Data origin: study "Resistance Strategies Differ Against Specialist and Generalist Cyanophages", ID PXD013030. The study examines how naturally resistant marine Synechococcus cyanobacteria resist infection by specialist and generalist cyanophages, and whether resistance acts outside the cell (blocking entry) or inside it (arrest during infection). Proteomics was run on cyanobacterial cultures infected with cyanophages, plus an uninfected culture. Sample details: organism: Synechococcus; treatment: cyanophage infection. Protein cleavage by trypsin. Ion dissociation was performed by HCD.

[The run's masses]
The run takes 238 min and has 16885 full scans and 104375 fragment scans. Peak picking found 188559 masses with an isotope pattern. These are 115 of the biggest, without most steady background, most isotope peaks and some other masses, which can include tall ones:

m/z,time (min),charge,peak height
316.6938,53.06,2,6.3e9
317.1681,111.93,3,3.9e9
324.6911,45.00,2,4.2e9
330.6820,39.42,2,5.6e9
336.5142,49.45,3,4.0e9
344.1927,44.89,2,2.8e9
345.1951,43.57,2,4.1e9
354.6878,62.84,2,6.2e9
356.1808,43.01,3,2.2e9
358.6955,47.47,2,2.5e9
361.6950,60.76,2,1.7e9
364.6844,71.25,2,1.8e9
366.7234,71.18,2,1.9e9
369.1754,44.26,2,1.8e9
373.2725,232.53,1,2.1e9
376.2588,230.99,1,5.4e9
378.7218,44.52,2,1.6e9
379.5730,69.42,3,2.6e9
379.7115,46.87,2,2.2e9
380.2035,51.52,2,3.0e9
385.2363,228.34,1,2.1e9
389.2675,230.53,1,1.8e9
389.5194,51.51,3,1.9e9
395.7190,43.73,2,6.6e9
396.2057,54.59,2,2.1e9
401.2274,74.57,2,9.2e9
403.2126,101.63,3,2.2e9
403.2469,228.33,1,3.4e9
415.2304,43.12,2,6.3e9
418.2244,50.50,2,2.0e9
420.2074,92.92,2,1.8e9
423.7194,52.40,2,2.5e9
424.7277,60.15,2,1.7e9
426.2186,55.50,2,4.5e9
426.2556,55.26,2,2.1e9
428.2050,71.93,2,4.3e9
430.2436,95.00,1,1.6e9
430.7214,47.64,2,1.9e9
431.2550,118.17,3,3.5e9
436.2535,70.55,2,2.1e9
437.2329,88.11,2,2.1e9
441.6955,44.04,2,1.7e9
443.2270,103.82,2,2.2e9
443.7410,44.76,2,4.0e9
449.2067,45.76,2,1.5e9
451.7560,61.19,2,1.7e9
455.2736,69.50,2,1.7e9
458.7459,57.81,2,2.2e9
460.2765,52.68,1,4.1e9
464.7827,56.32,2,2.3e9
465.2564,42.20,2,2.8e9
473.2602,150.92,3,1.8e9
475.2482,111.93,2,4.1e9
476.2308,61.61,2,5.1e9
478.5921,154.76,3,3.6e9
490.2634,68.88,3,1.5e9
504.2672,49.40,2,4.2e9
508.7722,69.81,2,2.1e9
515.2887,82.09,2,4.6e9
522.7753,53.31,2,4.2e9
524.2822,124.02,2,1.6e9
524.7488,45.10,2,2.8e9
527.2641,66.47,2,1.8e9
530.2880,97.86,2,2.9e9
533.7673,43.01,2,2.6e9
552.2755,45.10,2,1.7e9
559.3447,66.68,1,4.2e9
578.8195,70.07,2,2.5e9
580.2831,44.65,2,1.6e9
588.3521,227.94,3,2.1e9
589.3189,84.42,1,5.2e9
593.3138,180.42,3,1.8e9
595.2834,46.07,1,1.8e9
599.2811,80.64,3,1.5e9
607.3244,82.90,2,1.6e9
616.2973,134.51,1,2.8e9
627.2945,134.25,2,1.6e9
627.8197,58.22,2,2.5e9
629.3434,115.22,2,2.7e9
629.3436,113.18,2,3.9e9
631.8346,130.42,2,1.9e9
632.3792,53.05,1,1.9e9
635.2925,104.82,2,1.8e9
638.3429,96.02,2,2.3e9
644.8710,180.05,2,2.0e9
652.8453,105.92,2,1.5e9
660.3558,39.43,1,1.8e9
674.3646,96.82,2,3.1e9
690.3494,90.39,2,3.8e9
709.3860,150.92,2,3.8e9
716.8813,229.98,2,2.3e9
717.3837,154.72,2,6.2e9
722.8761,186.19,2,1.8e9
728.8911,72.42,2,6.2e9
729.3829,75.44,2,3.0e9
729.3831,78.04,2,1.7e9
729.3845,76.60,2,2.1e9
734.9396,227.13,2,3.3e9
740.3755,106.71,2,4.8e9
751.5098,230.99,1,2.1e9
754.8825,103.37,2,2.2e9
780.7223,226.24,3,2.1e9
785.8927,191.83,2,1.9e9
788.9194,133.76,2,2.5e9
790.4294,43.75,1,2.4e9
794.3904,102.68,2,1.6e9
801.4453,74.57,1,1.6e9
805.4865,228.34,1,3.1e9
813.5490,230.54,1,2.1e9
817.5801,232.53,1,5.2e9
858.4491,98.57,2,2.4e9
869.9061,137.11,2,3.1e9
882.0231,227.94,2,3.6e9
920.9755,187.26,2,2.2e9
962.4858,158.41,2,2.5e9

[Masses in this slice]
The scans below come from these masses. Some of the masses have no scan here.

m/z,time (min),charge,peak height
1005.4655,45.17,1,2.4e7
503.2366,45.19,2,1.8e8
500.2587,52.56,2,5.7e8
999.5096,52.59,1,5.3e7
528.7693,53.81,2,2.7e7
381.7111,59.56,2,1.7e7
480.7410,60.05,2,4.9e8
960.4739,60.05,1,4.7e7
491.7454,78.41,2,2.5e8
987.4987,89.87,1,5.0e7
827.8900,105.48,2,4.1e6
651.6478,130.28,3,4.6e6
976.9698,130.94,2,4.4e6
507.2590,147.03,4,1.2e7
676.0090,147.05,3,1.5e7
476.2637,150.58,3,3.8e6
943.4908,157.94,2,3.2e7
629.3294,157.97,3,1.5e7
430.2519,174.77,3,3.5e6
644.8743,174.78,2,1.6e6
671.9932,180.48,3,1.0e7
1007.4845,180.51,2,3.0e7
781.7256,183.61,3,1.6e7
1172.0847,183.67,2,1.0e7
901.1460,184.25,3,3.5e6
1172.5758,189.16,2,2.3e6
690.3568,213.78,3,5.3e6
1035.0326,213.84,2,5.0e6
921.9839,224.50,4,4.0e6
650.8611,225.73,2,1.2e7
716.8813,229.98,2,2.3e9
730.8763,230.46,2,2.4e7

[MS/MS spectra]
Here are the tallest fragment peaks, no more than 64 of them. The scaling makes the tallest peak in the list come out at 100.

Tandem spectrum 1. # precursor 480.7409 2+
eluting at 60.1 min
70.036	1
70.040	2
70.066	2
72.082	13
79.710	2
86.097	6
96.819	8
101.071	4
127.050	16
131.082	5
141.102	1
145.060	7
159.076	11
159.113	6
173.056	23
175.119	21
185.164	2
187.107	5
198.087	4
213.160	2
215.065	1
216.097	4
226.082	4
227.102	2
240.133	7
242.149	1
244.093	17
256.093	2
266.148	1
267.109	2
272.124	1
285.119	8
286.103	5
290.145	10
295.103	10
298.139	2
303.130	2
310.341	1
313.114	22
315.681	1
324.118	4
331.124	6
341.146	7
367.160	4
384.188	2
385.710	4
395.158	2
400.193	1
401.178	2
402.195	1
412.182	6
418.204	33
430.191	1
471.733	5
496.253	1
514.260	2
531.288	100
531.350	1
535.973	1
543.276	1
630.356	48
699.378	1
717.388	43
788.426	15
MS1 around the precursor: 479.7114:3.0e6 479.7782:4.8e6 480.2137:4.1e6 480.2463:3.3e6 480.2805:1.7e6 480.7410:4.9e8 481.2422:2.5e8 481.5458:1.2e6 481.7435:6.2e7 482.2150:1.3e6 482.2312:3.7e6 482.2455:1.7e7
First choice: GDASVLQDR, 99%
Peak labels:
  72.082 imm V
  86.097 imm L/I
  101.071 imm Q
  131.082 internal-AS-CO
  145.060 a2
  159.076 internal-AS
  159.113 internal-SV-CO
  173.056 b2
  175.119 y1
  185.164 internal-VL-CO
  187.107 internal-SV
  213.160 internal-VL
  216.097 a3
  226.082 b3-H2O
  242.149 internal-LQ
  244.093 b3
  266.148 y4²⁺
  290.145 y2
  303.130 a4
  313.114 b4-H2O
  315.681 y5²⁺
  331.124 b4
  385.710 y7-H2O²⁺
  400.193 y3-H2O
  401.178 y3-NH3
  402.195 a5
  412.182 b5-H2O
  418.204 y3
  430.191 b5
  471.733 parent-H2O²⁺
  514.260 y4-NH3
  531.288 y4
  543.276 b6
  630.356 y5
  699.378 y6-H2O
  717.388 y6
  788.426 y7

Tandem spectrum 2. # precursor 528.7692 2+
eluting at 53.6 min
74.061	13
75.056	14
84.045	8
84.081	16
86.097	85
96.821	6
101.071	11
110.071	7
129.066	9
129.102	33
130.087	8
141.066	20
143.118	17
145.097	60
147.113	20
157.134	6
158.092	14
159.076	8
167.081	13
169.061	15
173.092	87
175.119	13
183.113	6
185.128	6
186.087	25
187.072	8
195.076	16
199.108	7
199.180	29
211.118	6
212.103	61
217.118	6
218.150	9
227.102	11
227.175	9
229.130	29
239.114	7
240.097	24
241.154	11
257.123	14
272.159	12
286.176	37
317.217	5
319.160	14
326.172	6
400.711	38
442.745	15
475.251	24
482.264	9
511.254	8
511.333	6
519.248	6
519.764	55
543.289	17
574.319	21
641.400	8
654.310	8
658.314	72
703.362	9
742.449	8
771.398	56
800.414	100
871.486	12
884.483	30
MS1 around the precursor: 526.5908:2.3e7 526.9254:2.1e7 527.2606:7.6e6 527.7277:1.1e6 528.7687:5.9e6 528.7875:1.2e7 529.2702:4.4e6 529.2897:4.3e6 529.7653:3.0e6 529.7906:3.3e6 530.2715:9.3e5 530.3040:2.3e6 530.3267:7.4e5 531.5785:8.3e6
First choice: (cam)-QAPEVGVGDK, 80%
Peak labels:
  84.045 imm E-H2O
  84.081 imm K-NH3
  101.071 imm Q
  129.102 y1-H2O
  130.087 y1-NH3
  147.113 y1
  158.092 a1
  186.087 b1
  229.130 a2
  239.114 b2-H2O
  240.097 b2-NH3
  257.123 b2
  319.160 y3
  326.172 internal-PEV
  400.711 y8²⁺
  475.251 y5
  482.264 internal-PEVGV
  519.764 parent-H2O²⁺
  574.319 y6
  703.362 y7
  800.414 y8

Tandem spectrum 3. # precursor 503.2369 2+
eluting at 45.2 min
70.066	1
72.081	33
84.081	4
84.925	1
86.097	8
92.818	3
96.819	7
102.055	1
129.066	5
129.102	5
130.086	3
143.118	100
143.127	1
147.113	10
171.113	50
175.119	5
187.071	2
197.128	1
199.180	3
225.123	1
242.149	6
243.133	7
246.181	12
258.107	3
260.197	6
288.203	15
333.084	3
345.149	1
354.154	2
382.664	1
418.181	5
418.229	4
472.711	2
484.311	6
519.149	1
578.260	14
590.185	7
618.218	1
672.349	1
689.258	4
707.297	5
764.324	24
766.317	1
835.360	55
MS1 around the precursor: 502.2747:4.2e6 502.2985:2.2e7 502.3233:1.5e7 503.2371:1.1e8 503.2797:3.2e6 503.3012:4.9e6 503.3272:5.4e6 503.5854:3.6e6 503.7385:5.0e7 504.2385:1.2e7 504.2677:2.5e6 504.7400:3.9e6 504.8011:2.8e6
First choice: AVAGEC(cam)GDVK, 99%
Peak labels:
  72.081 imm V
  84.081 imm K-NH3
  102.055 imm E
  129.066 internal-AG
  129.102 y1-H2O
  130.086 y1-NH3
  143.118 a2
  147.113 y1
  171.113 b2
  187.071 internal-GE
  242.149 b3
  246.181 y2
  258.107 internal-AGE
  333.084 internal-C(cam)GD
  345.149 y6-H2O²⁺
  354.154 y6²⁺
  382.664 y7²⁺
  418.181 y8²⁺
  418.229 y4
  578.260 y5
  707.297 y6
  764.324 y7
  835.360 y8

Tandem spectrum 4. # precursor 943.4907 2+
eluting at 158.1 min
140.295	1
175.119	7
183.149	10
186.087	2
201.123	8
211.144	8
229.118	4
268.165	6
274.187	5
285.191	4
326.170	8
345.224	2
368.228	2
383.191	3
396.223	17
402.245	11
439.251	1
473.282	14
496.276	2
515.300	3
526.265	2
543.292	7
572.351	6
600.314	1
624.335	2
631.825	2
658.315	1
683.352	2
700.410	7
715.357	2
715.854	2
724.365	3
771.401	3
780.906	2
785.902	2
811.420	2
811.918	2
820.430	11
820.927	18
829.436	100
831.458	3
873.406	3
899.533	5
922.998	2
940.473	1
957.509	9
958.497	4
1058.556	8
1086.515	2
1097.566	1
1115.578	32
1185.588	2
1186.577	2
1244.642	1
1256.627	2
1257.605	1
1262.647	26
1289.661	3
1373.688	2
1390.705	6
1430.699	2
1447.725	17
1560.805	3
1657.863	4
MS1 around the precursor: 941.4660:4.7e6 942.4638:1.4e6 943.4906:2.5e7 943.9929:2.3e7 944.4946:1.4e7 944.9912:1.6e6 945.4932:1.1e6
First choice: DIPLGQFGTQEQVAGAVR, 99%
Peak labels:
  175.119 y1
  183.149 internal-IP-CO
  186.087 internal-GQ
  201.123 a2
  211.144 internal-IP
  229.118 b2
  268.165 internal-PLG
  274.187 y2
  326.170 b3
  345.224 y3
  396.223 internal-PLGQ
  402.245 y4
  439.251 b4
  473.282 y5
  496.276 b5
  543.292 internal-PLGQF
  572.351 y6
  600.314 internal-PLGQFG
  624.335 b6
  631.825 y12²⁺
  700.410 y7
  715.357 y14-H2O²⁺
  715.854 y14-NH3²⁺
  724.365 y14²⁺
  771.401 b7
  780.906 y15²⁺
  820.430 y16-H2O²⁺
  820.927 y16-NH3²⁺
  829.436 y16²⁺
  957.509 y9
  1058.556 y10
  1097.566 y11-H2O
  1115.578 y11
  1186.577 b11
  1244.642 y12-H2O
  1262.647 y12
  1373.688 y13-NH3
  1390.705 y13
  1430.699 y14-NH3
  1447.725 y14
  1560.805 y15
  1657.863 y16

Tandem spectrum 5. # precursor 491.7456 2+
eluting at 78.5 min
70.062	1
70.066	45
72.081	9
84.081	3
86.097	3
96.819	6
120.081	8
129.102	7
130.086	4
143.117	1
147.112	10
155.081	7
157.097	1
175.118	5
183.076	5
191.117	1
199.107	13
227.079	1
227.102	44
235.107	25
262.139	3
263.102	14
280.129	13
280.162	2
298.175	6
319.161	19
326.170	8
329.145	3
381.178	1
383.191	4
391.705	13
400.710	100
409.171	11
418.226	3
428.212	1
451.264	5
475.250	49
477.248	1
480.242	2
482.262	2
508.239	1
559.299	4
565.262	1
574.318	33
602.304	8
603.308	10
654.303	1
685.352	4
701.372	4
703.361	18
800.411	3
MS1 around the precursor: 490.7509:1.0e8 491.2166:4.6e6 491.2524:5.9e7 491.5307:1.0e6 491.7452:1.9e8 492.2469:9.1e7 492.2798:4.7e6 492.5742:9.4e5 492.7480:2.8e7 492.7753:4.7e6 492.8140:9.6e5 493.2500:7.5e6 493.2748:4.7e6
First choice: (pyro)-QAPEVGVGDK, 99%
Peak labels:
  70.066 imm P
  72.081 imm V
  84.081 imm K-NH3
  129.102 y1-H2O
  130.086 y1-NH3
  147.112 y1
  155.081 a2
  157.097 internal-VG
  183.076 b2
  199.107 internal-PE-CO
  227.102 internal-PE
  262.139 y2
  263.102 b3-NH3
  280.129 b3
  319.161 y3
  326.170 internal-PEV
  329.145 internal-GVGD
  381.178 a4
  383.191 internal-PEVG
  391.705 y8-H2O²⁺
  400.710 y8²⁺
  409.171 b4
  418.226 y4
  475.250 y5
  480.242 a5
  482.262 internal-PEVGV
  508.239 b5
  565.262 b6
  574.318 y6
  685.352 y7-H2O
  703.361 y7
  800.411 y8

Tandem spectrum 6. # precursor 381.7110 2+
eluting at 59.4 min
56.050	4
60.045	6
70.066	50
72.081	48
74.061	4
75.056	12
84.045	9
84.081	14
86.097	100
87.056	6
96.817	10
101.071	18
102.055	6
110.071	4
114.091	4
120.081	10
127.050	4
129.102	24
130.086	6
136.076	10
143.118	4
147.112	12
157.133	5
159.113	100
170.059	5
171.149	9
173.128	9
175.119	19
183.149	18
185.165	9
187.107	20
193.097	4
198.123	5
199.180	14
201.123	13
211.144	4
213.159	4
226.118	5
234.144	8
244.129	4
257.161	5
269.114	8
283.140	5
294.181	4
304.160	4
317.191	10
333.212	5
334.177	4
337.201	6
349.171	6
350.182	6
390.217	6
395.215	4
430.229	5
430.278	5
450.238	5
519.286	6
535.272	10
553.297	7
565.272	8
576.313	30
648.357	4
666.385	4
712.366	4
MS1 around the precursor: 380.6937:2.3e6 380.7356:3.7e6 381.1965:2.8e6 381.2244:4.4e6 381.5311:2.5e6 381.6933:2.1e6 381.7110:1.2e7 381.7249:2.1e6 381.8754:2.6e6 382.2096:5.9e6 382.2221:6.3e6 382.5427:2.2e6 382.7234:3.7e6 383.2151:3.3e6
First choice: no reliable match

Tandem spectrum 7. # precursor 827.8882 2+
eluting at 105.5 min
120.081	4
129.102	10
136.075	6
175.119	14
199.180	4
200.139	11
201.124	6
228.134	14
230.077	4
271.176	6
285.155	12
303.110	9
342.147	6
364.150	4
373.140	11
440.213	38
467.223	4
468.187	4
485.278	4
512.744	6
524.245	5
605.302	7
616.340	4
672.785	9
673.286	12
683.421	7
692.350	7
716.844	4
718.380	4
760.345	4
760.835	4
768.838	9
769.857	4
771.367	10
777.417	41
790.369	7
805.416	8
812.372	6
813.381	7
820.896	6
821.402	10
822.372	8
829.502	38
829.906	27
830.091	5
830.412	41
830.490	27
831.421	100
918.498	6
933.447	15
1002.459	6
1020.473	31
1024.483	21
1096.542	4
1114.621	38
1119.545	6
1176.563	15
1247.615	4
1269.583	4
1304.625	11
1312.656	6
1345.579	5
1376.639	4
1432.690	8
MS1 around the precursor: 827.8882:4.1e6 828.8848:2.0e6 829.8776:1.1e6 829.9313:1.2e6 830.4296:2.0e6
First choice: unknown

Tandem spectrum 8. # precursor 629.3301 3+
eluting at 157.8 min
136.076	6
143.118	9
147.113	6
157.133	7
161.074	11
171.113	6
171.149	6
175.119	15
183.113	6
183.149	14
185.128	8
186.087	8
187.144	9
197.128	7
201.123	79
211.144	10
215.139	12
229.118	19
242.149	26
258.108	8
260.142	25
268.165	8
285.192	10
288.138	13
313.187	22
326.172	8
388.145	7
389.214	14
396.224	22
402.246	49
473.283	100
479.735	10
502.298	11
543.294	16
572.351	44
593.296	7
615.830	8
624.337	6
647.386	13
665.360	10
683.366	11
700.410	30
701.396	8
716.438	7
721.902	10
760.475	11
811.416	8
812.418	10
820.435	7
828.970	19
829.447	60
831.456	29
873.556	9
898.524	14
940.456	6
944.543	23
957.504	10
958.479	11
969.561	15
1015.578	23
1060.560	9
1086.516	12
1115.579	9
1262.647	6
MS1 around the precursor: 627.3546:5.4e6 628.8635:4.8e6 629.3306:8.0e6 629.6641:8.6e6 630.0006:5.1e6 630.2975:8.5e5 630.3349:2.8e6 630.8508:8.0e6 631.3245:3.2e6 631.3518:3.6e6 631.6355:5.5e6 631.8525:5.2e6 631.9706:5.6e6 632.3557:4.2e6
The same neutral mass as scan 4, at another charge and at about the same time. Shared peaks include that scan's y1, y4, y5, y6, y7, y9, y11 and y12.
First choice: DIPLGQFGTQEQVAGAVR, 99%
Peak labels:
  143.118 internal-LG-CO
  171.113 internal-LG
  175.119 y1
  183.149 internal-IP-CO
  186.087 internal-GQ
  201.123 a2
  211.144 internal-IP
  229.118 b2
  258.108 internal-QE
  268.165 internal-PLG
  326.172 b3
  396.224 internal-PLGQ
  402.246 y4
  473.283 y5
  543.294 internal-PLGQF
  572.351 y6
  624.337 b6
  700.410 y7
  812.418 y8-NH3
  820.435 y16-H2O²⁺
  829.447 y8
  957.504 y9
  1115.579 y11
  1262.647 y12

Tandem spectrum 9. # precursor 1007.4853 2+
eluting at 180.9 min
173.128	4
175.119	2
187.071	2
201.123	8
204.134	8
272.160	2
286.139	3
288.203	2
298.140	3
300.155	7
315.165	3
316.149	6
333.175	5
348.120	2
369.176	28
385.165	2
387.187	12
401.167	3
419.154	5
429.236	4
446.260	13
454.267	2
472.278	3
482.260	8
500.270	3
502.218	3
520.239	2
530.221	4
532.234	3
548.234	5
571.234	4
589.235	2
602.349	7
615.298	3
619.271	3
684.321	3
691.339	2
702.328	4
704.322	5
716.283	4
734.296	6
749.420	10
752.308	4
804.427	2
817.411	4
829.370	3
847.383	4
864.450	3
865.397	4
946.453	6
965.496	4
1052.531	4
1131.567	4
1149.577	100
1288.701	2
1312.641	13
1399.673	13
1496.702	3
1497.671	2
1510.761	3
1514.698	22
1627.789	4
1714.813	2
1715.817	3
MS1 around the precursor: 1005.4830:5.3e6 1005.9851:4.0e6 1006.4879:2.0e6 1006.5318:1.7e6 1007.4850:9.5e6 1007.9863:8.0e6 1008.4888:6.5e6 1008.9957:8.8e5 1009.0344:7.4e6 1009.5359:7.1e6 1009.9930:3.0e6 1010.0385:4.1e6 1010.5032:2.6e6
First choice: ADISIDSYPSTDFGVLEGK, 99%
Peak labels:
  173.128 internal-IS-CO
  187.071 b2
  201.123 internal-IS
  204.134 y2
  272.160 a3
  286.139 internal-PST
  300.155 b3
  315.165 y3-H2O
  316.149 y3-NH3
  333.175 y3
  369.176 b4-H2O
  387.187 b4
  401.167 internal-PSTD
  429.236 y4-NH3
  446.260 y4
  472.278 a5
  482.260 b5-H2O
  500.270 b5
  548.234 internal-PSTDF
  602.349 y6
  615.298 b6
  684.321 b7-H2O
  691.339 y13-H2O²⁺
  702.328 b7
  749.420 y7
  847.383 b8-H2O
  864.450 y8
  865.397 b8
  965.496 y9
  1052.531 y10
  1131.567 y11-H2O
  1149.577 y11
  1312.641 y12
  1399.673 y13
  1497.671 y14-NH3
  1514.698 y14
  1627.789 y15
  1714.813 y16
  1715.817 y16 13C

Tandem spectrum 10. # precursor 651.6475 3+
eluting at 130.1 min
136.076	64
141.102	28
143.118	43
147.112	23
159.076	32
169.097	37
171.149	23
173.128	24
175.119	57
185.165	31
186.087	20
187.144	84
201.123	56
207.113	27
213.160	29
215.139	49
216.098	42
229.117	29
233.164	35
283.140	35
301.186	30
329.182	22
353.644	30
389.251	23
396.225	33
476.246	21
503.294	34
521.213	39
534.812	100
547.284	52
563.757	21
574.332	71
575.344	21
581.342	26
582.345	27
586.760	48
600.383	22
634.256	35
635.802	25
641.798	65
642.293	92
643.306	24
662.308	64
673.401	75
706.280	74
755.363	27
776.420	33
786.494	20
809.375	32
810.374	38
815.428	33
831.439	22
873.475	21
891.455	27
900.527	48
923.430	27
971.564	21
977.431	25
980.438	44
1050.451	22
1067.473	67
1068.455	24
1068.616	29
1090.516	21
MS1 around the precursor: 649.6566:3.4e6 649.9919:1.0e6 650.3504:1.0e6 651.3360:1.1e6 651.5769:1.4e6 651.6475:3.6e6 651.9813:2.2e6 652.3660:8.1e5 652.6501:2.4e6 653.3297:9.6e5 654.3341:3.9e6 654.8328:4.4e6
First choice: SAGISGGAATISGNFDAETAR, 99%
Peak labels:
  159.076 b2
  175.119 y1
  186.087 internal-GGA
  216.098 b3
  301.186 a4
  329.182 b4
  476.246 y4
  547.284 y5
  662.308 y6
  755.363 b10-H2O
  809.375 y7
  923.430 y8
  980.438 y9
  1050.451 y10-NH3
  1067.473 y10

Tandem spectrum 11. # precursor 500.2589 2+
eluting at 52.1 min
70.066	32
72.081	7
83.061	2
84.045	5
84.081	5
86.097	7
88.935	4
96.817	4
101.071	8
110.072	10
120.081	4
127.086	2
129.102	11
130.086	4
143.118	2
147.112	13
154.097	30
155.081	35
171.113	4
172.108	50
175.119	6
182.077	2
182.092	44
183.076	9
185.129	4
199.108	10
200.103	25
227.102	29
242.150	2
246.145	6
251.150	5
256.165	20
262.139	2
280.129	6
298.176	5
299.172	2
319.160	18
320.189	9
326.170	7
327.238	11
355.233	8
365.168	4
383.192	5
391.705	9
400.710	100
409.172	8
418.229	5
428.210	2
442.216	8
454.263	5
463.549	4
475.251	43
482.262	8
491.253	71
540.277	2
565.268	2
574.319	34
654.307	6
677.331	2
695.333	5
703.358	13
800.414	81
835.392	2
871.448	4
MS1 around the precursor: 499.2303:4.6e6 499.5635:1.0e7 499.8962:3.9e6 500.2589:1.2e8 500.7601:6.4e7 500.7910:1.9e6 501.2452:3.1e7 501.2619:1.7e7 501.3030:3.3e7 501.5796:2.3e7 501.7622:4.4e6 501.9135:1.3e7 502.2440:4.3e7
Compared with scan 5, this peptide measures about 17.03 Da heavier. Shared peaks include scan 5's y2, y3, y4, y5, y6, y7, y8 and y8²⁺. Shifted by that mass: scan 5's b2 to 200.103.
First choice: QAPEVGVGDK, 99%
Peak labels:
  70.066 imm P
  72.081 imm V
  84.045 imm E-H2O
  84.081 imm K-NH3
  101.071 a1
  129.102 y1-H2O
  130.086 y1-NH3
  147.112 y1
  172.108 a2
  182.092 b2-H2O
  183.076 b2-NH3
  199.108 internal-PE-CO
  200.103 b2
  227.102 internal-PE
  256.165 internal-VGV
  262.139 y2
  280.129 b3-NH3
  319.160 y3
  326.170 internal-PEV
  383.192 internal-PEVG
  391.705 y8-H2O²⁺
  400.710 y8²⁺
  409.172 b4-NH3
  418.229 y4
  475.251 y5
  482.262 internal-PEVGV
  491.253 parent-H2O²⁺
  574.319 y6
  703.358 y7
  800.414 y8
  835.392 b9-H2O
  871.448 y9

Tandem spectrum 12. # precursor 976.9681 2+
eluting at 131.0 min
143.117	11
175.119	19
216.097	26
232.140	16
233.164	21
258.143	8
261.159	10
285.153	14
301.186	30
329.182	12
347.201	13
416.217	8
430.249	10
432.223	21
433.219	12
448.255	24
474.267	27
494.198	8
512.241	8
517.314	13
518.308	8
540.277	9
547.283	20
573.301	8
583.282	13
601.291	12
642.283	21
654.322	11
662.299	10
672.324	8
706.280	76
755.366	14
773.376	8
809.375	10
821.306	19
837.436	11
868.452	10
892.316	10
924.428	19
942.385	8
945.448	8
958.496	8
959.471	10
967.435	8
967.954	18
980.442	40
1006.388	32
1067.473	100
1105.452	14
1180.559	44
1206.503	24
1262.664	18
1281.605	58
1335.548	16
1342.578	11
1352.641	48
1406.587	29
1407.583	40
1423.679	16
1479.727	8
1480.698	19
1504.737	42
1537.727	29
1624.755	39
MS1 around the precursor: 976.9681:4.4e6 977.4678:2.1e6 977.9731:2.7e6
The same neutral mass as scan 10, in a different charge state. Recurring here: scan 10's b3, b4, y1, y5, y7, y9 and y10.
First choice: SAGISGGAATISGNFDAETAR, 99%
Peak labels:
  175.119 y1
  216.097 b3
  258.143 internal-GIS
  329.182 b4
  347.201 y3
  416.217 b5
  512.241 b7-H2O
  547.283 y5
  573.301 a8
  583.282 b8-H2O
  601.291 b8
  654.322 b9-H2O
  672.324 b9
  755.366 b10-H2O
  773.376 b10
  809.375 y7
  868.452 b11-H2O
  967.954 parent-H2O²⁺
  980.442 y9
  1067.473 y10
  1180.559 y11
  1281.605 y12
  1352.641 y13
  1423.679 y14
  1480.698 y15
  1537.727 y16
  1624.755 y17
Probable co-eluting peptide: ATKFPSFSQGLAQDPTTR, 2+, precursor 976.49. Ions: b3 301.186, b4 448.255, y4 474.267, y9 958.496, y14 1504.737

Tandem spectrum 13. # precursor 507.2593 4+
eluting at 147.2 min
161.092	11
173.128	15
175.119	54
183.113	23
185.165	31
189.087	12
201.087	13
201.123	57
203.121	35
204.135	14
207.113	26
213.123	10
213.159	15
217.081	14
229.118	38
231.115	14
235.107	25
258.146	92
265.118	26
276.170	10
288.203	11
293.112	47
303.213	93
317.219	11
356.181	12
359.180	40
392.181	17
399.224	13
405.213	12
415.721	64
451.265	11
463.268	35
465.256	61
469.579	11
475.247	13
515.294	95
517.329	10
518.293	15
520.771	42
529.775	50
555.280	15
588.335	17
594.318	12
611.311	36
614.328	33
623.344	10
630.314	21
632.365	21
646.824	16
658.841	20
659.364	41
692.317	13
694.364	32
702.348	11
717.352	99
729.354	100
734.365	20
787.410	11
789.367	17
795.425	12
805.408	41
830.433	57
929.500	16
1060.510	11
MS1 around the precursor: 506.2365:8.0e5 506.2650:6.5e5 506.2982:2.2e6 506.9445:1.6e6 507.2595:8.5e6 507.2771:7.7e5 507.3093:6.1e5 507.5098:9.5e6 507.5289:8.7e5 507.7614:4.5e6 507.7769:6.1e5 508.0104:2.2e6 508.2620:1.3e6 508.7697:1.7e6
First choice: FKEISEAYEVLSDPDKR, 99%
Peak labels:
  173.128 internal-IS-CO
  175.119 y1
  183.113 internal-IS-H2O
  185.165 internal-VL-CO
  189.087 internal-SE-CO
  201.087 internal-EA
  201.123 internal-IS
  207.113 internal-AY-CO
  213.159 internal-VL
  217.081 internal-SE
  229.118 internal-EV
  235.107 internal-AY
  258.146 internal-KE
  265.118 internal-YE-CO
  276.170 b2
  293.112 internal-YE
  303.213 y2
  359.180 y6²⁺
  392.181 internal-YEV
  405.213 b3
  415.721 y7²⁺
  465.256 y8²⁺
  515.294 y4
  518.293 b4
  520.771 y9-H2O²⁺
  529.775 y9²⁺
  611.311 y10²⁺
  630.314 y5
  646.824 y11²⁺
  702.348 y12-H2O²⁺
  717.352 y6
  734.365 b6
  805.408 b7
  830.433 y7
  929.500 y8

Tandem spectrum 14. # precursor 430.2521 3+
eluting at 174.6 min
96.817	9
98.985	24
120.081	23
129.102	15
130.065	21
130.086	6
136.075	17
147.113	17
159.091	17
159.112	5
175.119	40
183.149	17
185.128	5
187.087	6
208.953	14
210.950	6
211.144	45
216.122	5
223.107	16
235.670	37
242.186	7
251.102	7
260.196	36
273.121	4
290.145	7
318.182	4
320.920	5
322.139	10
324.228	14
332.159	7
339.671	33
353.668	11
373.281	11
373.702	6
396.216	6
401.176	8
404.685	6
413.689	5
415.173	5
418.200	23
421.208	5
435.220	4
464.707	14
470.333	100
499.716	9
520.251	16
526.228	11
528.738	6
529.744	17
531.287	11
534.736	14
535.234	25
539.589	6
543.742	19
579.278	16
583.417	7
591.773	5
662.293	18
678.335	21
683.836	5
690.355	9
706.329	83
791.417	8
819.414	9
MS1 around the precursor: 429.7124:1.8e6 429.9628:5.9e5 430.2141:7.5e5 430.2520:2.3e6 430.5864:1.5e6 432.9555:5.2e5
First choice: FRDTWIPLLK, 99%
Peak labels:
  120.081 imm F
  129.102 y1-H2O
  130.086 y1-NH3
  147.113 y1
  159.091 imm W
  235.670 y4²⁺
  242.186 y2-H2O
  260.196 y2
  324.228 internal-IPL
  353.668 b5²⁺
  373.281 y3
  470.333 y4
  520.251 b4
  583.417 y5
  678.335 a5
  706.329 b5
  791.417 a6
  819.414 b6

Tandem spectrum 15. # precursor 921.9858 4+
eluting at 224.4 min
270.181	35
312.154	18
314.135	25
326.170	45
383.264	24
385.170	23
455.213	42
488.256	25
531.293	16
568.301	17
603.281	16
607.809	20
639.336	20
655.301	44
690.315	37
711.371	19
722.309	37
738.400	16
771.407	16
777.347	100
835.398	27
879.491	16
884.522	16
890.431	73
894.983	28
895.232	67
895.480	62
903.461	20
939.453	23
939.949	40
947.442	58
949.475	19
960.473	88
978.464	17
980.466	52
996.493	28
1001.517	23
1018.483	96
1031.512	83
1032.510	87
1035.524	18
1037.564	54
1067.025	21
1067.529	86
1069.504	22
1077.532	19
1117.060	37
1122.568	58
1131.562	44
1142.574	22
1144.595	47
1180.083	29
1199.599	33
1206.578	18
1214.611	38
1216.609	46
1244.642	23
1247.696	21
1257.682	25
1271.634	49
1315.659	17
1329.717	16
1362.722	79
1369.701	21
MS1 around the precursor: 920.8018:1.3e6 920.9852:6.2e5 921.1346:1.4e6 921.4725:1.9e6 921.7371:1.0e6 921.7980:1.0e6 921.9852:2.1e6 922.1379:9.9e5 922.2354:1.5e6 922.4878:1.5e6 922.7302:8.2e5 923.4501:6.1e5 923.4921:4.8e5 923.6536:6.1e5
First choice: LGVLPGSLNADPLDPEVELAVANQGPVQLSSDQGQR with an M+1 precursor, 85%
Peak labels:
  270.181 b3
  326.170 internal-DPL
  383.264 b4
  455.213 internal-LDPE
  488.256 y4
  603.281 y5
  607.809 y11²⁺
  639.336 internal-PEVELA
  690.315 y6
  777.347 y7
  890.431 y8
  1018.483 y9
  1037.564 b11
  1214.611 y11
  1247.696 b13
  1271.634 y12
  1315.659 y25-NH3²⁺
  1362.722 b14

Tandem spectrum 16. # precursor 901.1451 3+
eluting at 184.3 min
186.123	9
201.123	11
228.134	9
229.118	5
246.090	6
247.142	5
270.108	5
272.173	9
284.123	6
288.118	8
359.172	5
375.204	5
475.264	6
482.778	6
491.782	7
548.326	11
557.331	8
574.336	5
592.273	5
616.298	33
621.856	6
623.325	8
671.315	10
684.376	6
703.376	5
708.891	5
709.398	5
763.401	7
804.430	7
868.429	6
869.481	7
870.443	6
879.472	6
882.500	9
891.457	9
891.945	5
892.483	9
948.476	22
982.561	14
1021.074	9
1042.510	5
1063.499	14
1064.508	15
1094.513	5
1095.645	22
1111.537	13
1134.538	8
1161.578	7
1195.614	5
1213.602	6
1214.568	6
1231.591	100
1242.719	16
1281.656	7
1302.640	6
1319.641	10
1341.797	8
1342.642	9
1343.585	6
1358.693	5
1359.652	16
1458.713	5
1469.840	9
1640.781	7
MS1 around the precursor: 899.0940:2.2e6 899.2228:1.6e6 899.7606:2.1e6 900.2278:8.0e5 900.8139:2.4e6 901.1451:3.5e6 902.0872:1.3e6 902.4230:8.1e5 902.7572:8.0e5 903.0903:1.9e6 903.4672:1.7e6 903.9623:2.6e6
First choice: DLGKPLGSTLLFVQPADGSTEVNSVR with an M+1 precursor, 99%
Peak labels:
  186.123 internal-GK
  201.123 a2
  228.134 internal-VQ
  229.118 b2
  247.142 b5-H2O²⁺
  284.123 internal-PAD
  375.204 internal-FVQ
  475.264 y4
  482.778 b10-H2O²⁺
  491.782 b10²⁺
  548.326 b11²⁺
  574.336 y5
  616.298 y12²⁺
  621.856 b12²⁺
  671.315 y13-H2O²⁺
  703.376 y6
  804.430 y7
  869.481 b9
  891.457 y8
  948.476 y9
  982.561 b10
  1063.499 y10
  1064.508 y10 13C
  1095.645 b11
  1134.538 y11
  1213.602 y12-H2O
  1214.568 y12-NH3
  1231.591 y12
  1242.719 b12
  1341.797 b13
  1342.642 y13-NH3
  1359.652 y13
  1458.713 y14
  1469.840 b14

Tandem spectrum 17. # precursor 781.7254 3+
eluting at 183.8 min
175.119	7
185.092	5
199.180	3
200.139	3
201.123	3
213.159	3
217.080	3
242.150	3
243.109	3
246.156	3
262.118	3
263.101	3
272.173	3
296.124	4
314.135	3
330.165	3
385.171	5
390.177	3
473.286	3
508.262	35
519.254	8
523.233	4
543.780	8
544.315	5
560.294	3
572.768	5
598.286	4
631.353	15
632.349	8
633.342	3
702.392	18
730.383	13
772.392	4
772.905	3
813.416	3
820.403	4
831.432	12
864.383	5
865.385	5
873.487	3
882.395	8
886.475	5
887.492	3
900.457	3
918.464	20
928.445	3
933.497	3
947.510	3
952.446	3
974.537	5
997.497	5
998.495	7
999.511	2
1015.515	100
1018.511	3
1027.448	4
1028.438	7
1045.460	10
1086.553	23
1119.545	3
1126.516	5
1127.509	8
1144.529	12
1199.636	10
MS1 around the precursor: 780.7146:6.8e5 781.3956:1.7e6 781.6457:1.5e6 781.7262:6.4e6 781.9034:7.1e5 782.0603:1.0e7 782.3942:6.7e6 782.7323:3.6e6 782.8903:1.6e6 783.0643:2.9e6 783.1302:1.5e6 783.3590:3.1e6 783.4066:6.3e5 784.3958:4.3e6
First choice: FNDGIATYYVIAPSEASANLAR, 99%
Peak labels:
  175.119 y1
  185.092 internal-PS
  213.159 internal-VI
  217.080 internal-SE
  242.150 internal-GIA
  246.156 y2
  262.118 b2
  296.124 internal-PSE-H2O
  314.135 internal-PSE
  385.171 internal-APSE
  473.286 y4
  508.262 y10²⁺
  543.780 y11²⁺
  544.315 y5
  631.353 y6
  702.392 y7
  813.416 y8-H2O
  831.432 y8
  864.383 b8-H2O
  865.385 b8-H2O 13C
  882.395 b8
  900.457 y9-H2O
  918.464 y9
  997.497 y10-H2O
  998.495 y10-NH3
  1015.515 y10
  1027.448 b9-H2O
  1028.438 b9-NH3
  1045.460 b9
  1086.553 y11
  1126.516 b10-H2O
  1127.509 b10-NH3
  1144.529 b10
  1199.636 y12

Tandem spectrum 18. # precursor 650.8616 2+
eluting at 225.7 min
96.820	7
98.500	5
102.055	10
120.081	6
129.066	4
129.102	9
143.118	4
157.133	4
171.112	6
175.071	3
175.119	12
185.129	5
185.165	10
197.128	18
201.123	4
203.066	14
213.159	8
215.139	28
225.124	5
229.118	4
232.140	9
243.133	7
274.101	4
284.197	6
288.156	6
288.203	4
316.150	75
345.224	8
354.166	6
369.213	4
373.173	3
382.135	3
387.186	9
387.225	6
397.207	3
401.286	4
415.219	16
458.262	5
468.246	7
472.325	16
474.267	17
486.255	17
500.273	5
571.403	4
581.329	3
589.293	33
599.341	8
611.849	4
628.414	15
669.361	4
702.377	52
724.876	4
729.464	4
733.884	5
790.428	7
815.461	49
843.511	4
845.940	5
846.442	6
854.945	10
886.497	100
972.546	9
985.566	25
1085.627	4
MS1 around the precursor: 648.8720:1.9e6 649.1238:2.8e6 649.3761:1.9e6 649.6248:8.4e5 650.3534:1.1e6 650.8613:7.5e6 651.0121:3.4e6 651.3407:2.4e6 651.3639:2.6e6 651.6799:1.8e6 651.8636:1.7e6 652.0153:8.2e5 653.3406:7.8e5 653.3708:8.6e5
First choice: SDLVALIDELGR, 99%
Peak labels:
  102.055 imm E
  143.118 internal-VA-CO
  157.133 internal-AL-CO
  171.112 internal-VA
  175.071 a2
  175.119 y1
  185.129 internal-AL
  185.165 internal-LV-CO
  201.123 internal-DL-CO
  203.066 b2
  213.159 internal-LV
  215.139 internal-EL-CO
  225.124 internal-EL-H2O
  229.118 internal-DL
  232.140 y2
  243.133 internal-EL
  284.197 internal-LVA
  288.156 a3
  316.150 b3
  345.224 y3
  387.225 a4
  397.207 b4-H2O
  415.219 b4
  458.262 a5
  468.246 b5-H2O
  474.267 y4
  486.255 b5
  581.329 b6-H2O
  589.293 y5
  599.341 b6
  702.377 y6
  815.461 y7
  886.497 y8
  985.566 y9

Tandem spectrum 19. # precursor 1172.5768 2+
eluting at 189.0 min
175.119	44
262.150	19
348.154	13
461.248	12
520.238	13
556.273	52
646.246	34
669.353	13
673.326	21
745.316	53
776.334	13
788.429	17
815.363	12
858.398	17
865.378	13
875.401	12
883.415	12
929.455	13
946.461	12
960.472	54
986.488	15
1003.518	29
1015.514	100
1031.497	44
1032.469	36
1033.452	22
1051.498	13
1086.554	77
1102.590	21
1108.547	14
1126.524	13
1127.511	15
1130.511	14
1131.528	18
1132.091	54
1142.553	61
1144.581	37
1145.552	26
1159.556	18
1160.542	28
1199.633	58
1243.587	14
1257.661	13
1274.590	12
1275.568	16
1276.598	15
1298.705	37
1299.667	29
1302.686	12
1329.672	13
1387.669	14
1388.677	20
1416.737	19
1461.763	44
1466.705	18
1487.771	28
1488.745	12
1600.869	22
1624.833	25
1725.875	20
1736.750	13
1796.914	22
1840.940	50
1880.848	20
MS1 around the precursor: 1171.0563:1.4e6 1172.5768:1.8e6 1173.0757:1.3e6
Compared with scan 17, this peptide measures about 0.98 Da heavier. Shared peaks include that scan's y1, y10, y11 and y12.
First choice: FN(deam)DGIATYYVIAPSEASANLAR, 85%
Peak labels:
  175.119 y1
  865.378 b8-H2O
  1015.514 y10
  1086.554 y11
  1127.511 b10-H2O
  1199.633 y12
  1298.705 y13
  1461.763 y14
  1624.833 y15
  1725.875 y16
  1796.914 y17

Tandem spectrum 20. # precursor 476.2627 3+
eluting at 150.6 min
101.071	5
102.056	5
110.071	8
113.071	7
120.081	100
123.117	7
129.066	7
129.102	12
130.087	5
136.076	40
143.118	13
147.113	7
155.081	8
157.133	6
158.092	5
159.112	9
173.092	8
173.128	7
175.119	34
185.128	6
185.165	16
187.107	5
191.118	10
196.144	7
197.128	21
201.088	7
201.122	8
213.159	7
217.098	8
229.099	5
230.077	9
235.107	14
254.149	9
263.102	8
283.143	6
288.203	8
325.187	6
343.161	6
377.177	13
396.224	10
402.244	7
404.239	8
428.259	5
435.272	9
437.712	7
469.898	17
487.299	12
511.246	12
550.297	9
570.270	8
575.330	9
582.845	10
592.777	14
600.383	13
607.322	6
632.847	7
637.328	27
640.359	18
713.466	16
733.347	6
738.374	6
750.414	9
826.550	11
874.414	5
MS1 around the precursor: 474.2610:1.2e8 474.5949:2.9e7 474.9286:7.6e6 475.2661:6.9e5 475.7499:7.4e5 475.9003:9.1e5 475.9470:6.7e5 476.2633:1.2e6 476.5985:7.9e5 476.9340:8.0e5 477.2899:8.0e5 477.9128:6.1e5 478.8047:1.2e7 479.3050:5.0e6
First choice: FDGSGHLLLAQLR, 99%
Peak labels:
  101.071 imm Q
  110.071 imm H
  120.081 imm F
  158.092 y1-NH3
  175.119 y1
  235.107 a2
  263.102 b2
  288.203 y2
  487.299 y4
  582.845 y11²⁺
  600.383 y5
  640.359 y12²⁺
  713.466 y6
  826.550 y7

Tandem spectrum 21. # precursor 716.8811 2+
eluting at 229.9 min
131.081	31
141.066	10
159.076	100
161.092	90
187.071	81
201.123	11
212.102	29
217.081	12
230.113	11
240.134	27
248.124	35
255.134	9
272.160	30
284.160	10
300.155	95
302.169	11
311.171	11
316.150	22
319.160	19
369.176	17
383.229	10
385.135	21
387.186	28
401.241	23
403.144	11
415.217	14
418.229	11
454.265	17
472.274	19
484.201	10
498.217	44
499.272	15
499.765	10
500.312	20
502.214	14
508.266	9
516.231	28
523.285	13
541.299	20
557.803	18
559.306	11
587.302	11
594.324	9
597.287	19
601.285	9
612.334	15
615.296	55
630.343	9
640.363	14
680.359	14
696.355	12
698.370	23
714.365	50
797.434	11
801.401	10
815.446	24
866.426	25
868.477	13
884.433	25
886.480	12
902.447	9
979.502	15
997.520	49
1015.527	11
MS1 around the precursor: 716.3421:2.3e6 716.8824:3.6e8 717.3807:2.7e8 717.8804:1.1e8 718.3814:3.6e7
First choice: DAISEVVSTLVASAA, 99%
Peak labels:
  159.076 a2
  161.092 y2
  187.071 b2
  201.123 internal-IS
  217.081 internal-SE
  230.113 y3-H2O
  248.124 y3
  272.160 a3
  284.160 internal-STL-H2O
  300.155 b3
  302.169 internal-STL
  316.150 internal-SEV
  319.160 y4
  369.176 b4-H2O
  387.186 b4
  401.241 internal-VSTL
  415.217 internal-SEVV
  418.229 y5
  498.217 b5-H2O
  516.231 b5
  587.302 a6
  597.287 b6-H2O
  615.296 b6
  696.355 b7-H2O
  714.365 b7
  801.401 b8
  884.433 b9-H2O
  902.447 b9
  997.520 b10-H2O
  1015.527 b10

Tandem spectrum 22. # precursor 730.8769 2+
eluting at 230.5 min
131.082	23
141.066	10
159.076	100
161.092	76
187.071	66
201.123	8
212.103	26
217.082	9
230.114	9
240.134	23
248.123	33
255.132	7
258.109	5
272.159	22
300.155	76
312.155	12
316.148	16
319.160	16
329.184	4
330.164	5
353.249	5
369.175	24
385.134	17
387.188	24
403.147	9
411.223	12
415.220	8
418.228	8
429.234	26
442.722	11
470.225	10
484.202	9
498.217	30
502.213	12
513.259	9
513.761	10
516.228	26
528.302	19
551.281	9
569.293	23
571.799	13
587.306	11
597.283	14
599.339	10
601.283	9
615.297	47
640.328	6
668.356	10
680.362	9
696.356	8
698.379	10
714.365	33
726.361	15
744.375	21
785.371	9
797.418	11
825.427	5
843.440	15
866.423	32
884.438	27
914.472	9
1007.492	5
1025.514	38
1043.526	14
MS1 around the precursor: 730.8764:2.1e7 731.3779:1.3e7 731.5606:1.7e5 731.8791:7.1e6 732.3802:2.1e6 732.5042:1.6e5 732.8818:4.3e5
First choice: DAISEVVS(fo)TLVASAA, 45%; alternatively DAISEVVST(fo)LVASAA, 30%
Peak labels, assuming the first:
  159.076 a2
  161.092 y2
  187.071 b2
  201.123 internal-IS
  217.082 internal-SE
  230.114 y3-H2O
  248.123 y3
  272.159 a3
  300.155 b3
  312.155 internal-ISE-H2O
  316.148 internal-SEV
  319.160 y4
  329.184 internal-VASA
  330.164 internal-ISE
  369.175 b4-H2O
  387.188 b4
  415.220 internal-SEVV
  418.228 y5
  429.234 internal-ISEV
  498.217 b5-H2O
  516.228 b5
  587.306 a6
  597.283 b6-H2O
  615.297 b6
  696.356 b7-H2O
  714.365 b7
  1025.514 b10-H2O
  1043.526 b10

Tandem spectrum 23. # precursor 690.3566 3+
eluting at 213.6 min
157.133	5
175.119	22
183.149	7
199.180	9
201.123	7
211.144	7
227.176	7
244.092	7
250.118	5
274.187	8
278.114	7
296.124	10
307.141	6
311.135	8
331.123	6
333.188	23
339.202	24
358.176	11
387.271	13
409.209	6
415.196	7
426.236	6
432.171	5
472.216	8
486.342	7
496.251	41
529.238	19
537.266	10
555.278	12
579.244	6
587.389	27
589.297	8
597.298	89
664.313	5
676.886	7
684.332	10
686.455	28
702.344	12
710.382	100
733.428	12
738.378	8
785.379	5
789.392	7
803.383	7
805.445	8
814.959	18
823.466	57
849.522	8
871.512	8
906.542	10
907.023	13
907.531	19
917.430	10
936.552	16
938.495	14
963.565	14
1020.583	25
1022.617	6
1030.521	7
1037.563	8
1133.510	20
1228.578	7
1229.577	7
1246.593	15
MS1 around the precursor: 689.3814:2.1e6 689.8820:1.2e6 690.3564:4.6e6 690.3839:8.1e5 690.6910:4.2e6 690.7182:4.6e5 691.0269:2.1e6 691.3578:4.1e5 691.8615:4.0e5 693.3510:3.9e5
First choice: ESPLQFTSDQLLLTYGTR, 99%
Peak labels:
  175.119 y1
  183.149 internal-PL-CO
  199.180 internal-LL-CO
  211.144 internal-PL
  227.176 internal-LL
  244.092 internal-DQ
  296.124 b3-H2O
  331.123 internal-SDQ
  333.188 y3
  339.202 internal-PLQ
  409.209 b4-H2O
  426.236 internal-SPLQ
  432.171 internal-TSDQ
  496.251 y4
  537.266 b5-H2O
  555.278 b5
  597.298 y5
  684.332 b6-H2O
  702.344 b6
  710.382 y6
  785.379 b7-H2O
  823.466 y7
  936.552 y8
  1133.510 b10
  1228.578 b11-H2O
  1229.577 b11-NH3
  1246.593 b11

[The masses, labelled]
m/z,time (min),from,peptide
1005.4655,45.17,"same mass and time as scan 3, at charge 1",AVAGEC(cam)GDVK
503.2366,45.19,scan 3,AVAGEC(cam)GDVK
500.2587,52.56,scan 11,QAPEVGVGDK
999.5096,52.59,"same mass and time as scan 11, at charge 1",QAPEVGVGDK
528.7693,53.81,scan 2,(cam)-QAPEVGVGDK (uncertain)
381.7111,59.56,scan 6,unassigned
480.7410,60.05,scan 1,GDASVLQDR
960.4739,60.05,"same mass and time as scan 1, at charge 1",GDASVLQDR
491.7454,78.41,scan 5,(pyro)-QAPEVGVGDK
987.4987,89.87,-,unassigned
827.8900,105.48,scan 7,unassigned
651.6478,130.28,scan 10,SAGISGGAATISGNFDAETAR
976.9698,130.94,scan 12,SAGISGGAATISGNFDAETAR
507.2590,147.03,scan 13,FKEISEAYEVLSDPDKR
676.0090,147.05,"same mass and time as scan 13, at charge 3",FKEISEAYEVLSDPDKR
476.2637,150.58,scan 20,FDGSGHLLLAQLR
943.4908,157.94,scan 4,DIPLGQFGTQEQVAGAVR
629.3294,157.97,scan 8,DIPLGQFGTQEQVAGAVR
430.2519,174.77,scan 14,FRDTWIPLLK
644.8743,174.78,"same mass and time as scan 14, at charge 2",FRDTWIPLLK
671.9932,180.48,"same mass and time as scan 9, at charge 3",ADISIDSYPSTDFGVLEGK
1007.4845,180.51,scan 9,ADISIDSYPSTDFGVLEGK
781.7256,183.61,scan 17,FNDGIATYYVIAPSEASANLAR
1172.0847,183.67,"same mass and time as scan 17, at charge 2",FNDGIATYYVIAPSEASANLAR
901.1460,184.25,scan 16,DLGKPLGSTLLFVQPADGSTEVNSVR with an M+1 precursor
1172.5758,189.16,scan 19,FN(deam)DGIATYYVIAPSEASANLAR
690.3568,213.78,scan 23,ESPLQFTSDQLLLTYGTR
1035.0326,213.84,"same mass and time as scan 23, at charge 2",ESPLQFTSDQLLLTYGTR
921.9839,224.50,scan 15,LGVLPGSLNADPLDPEVELAVANQGPVQLSSDQGQR with an M+1 precursor
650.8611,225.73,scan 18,SDLVALIDELGR
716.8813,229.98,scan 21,DAISEVVSTLVASAA
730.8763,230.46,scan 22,DAISEVVS(fo)TLVASAA (only a guess)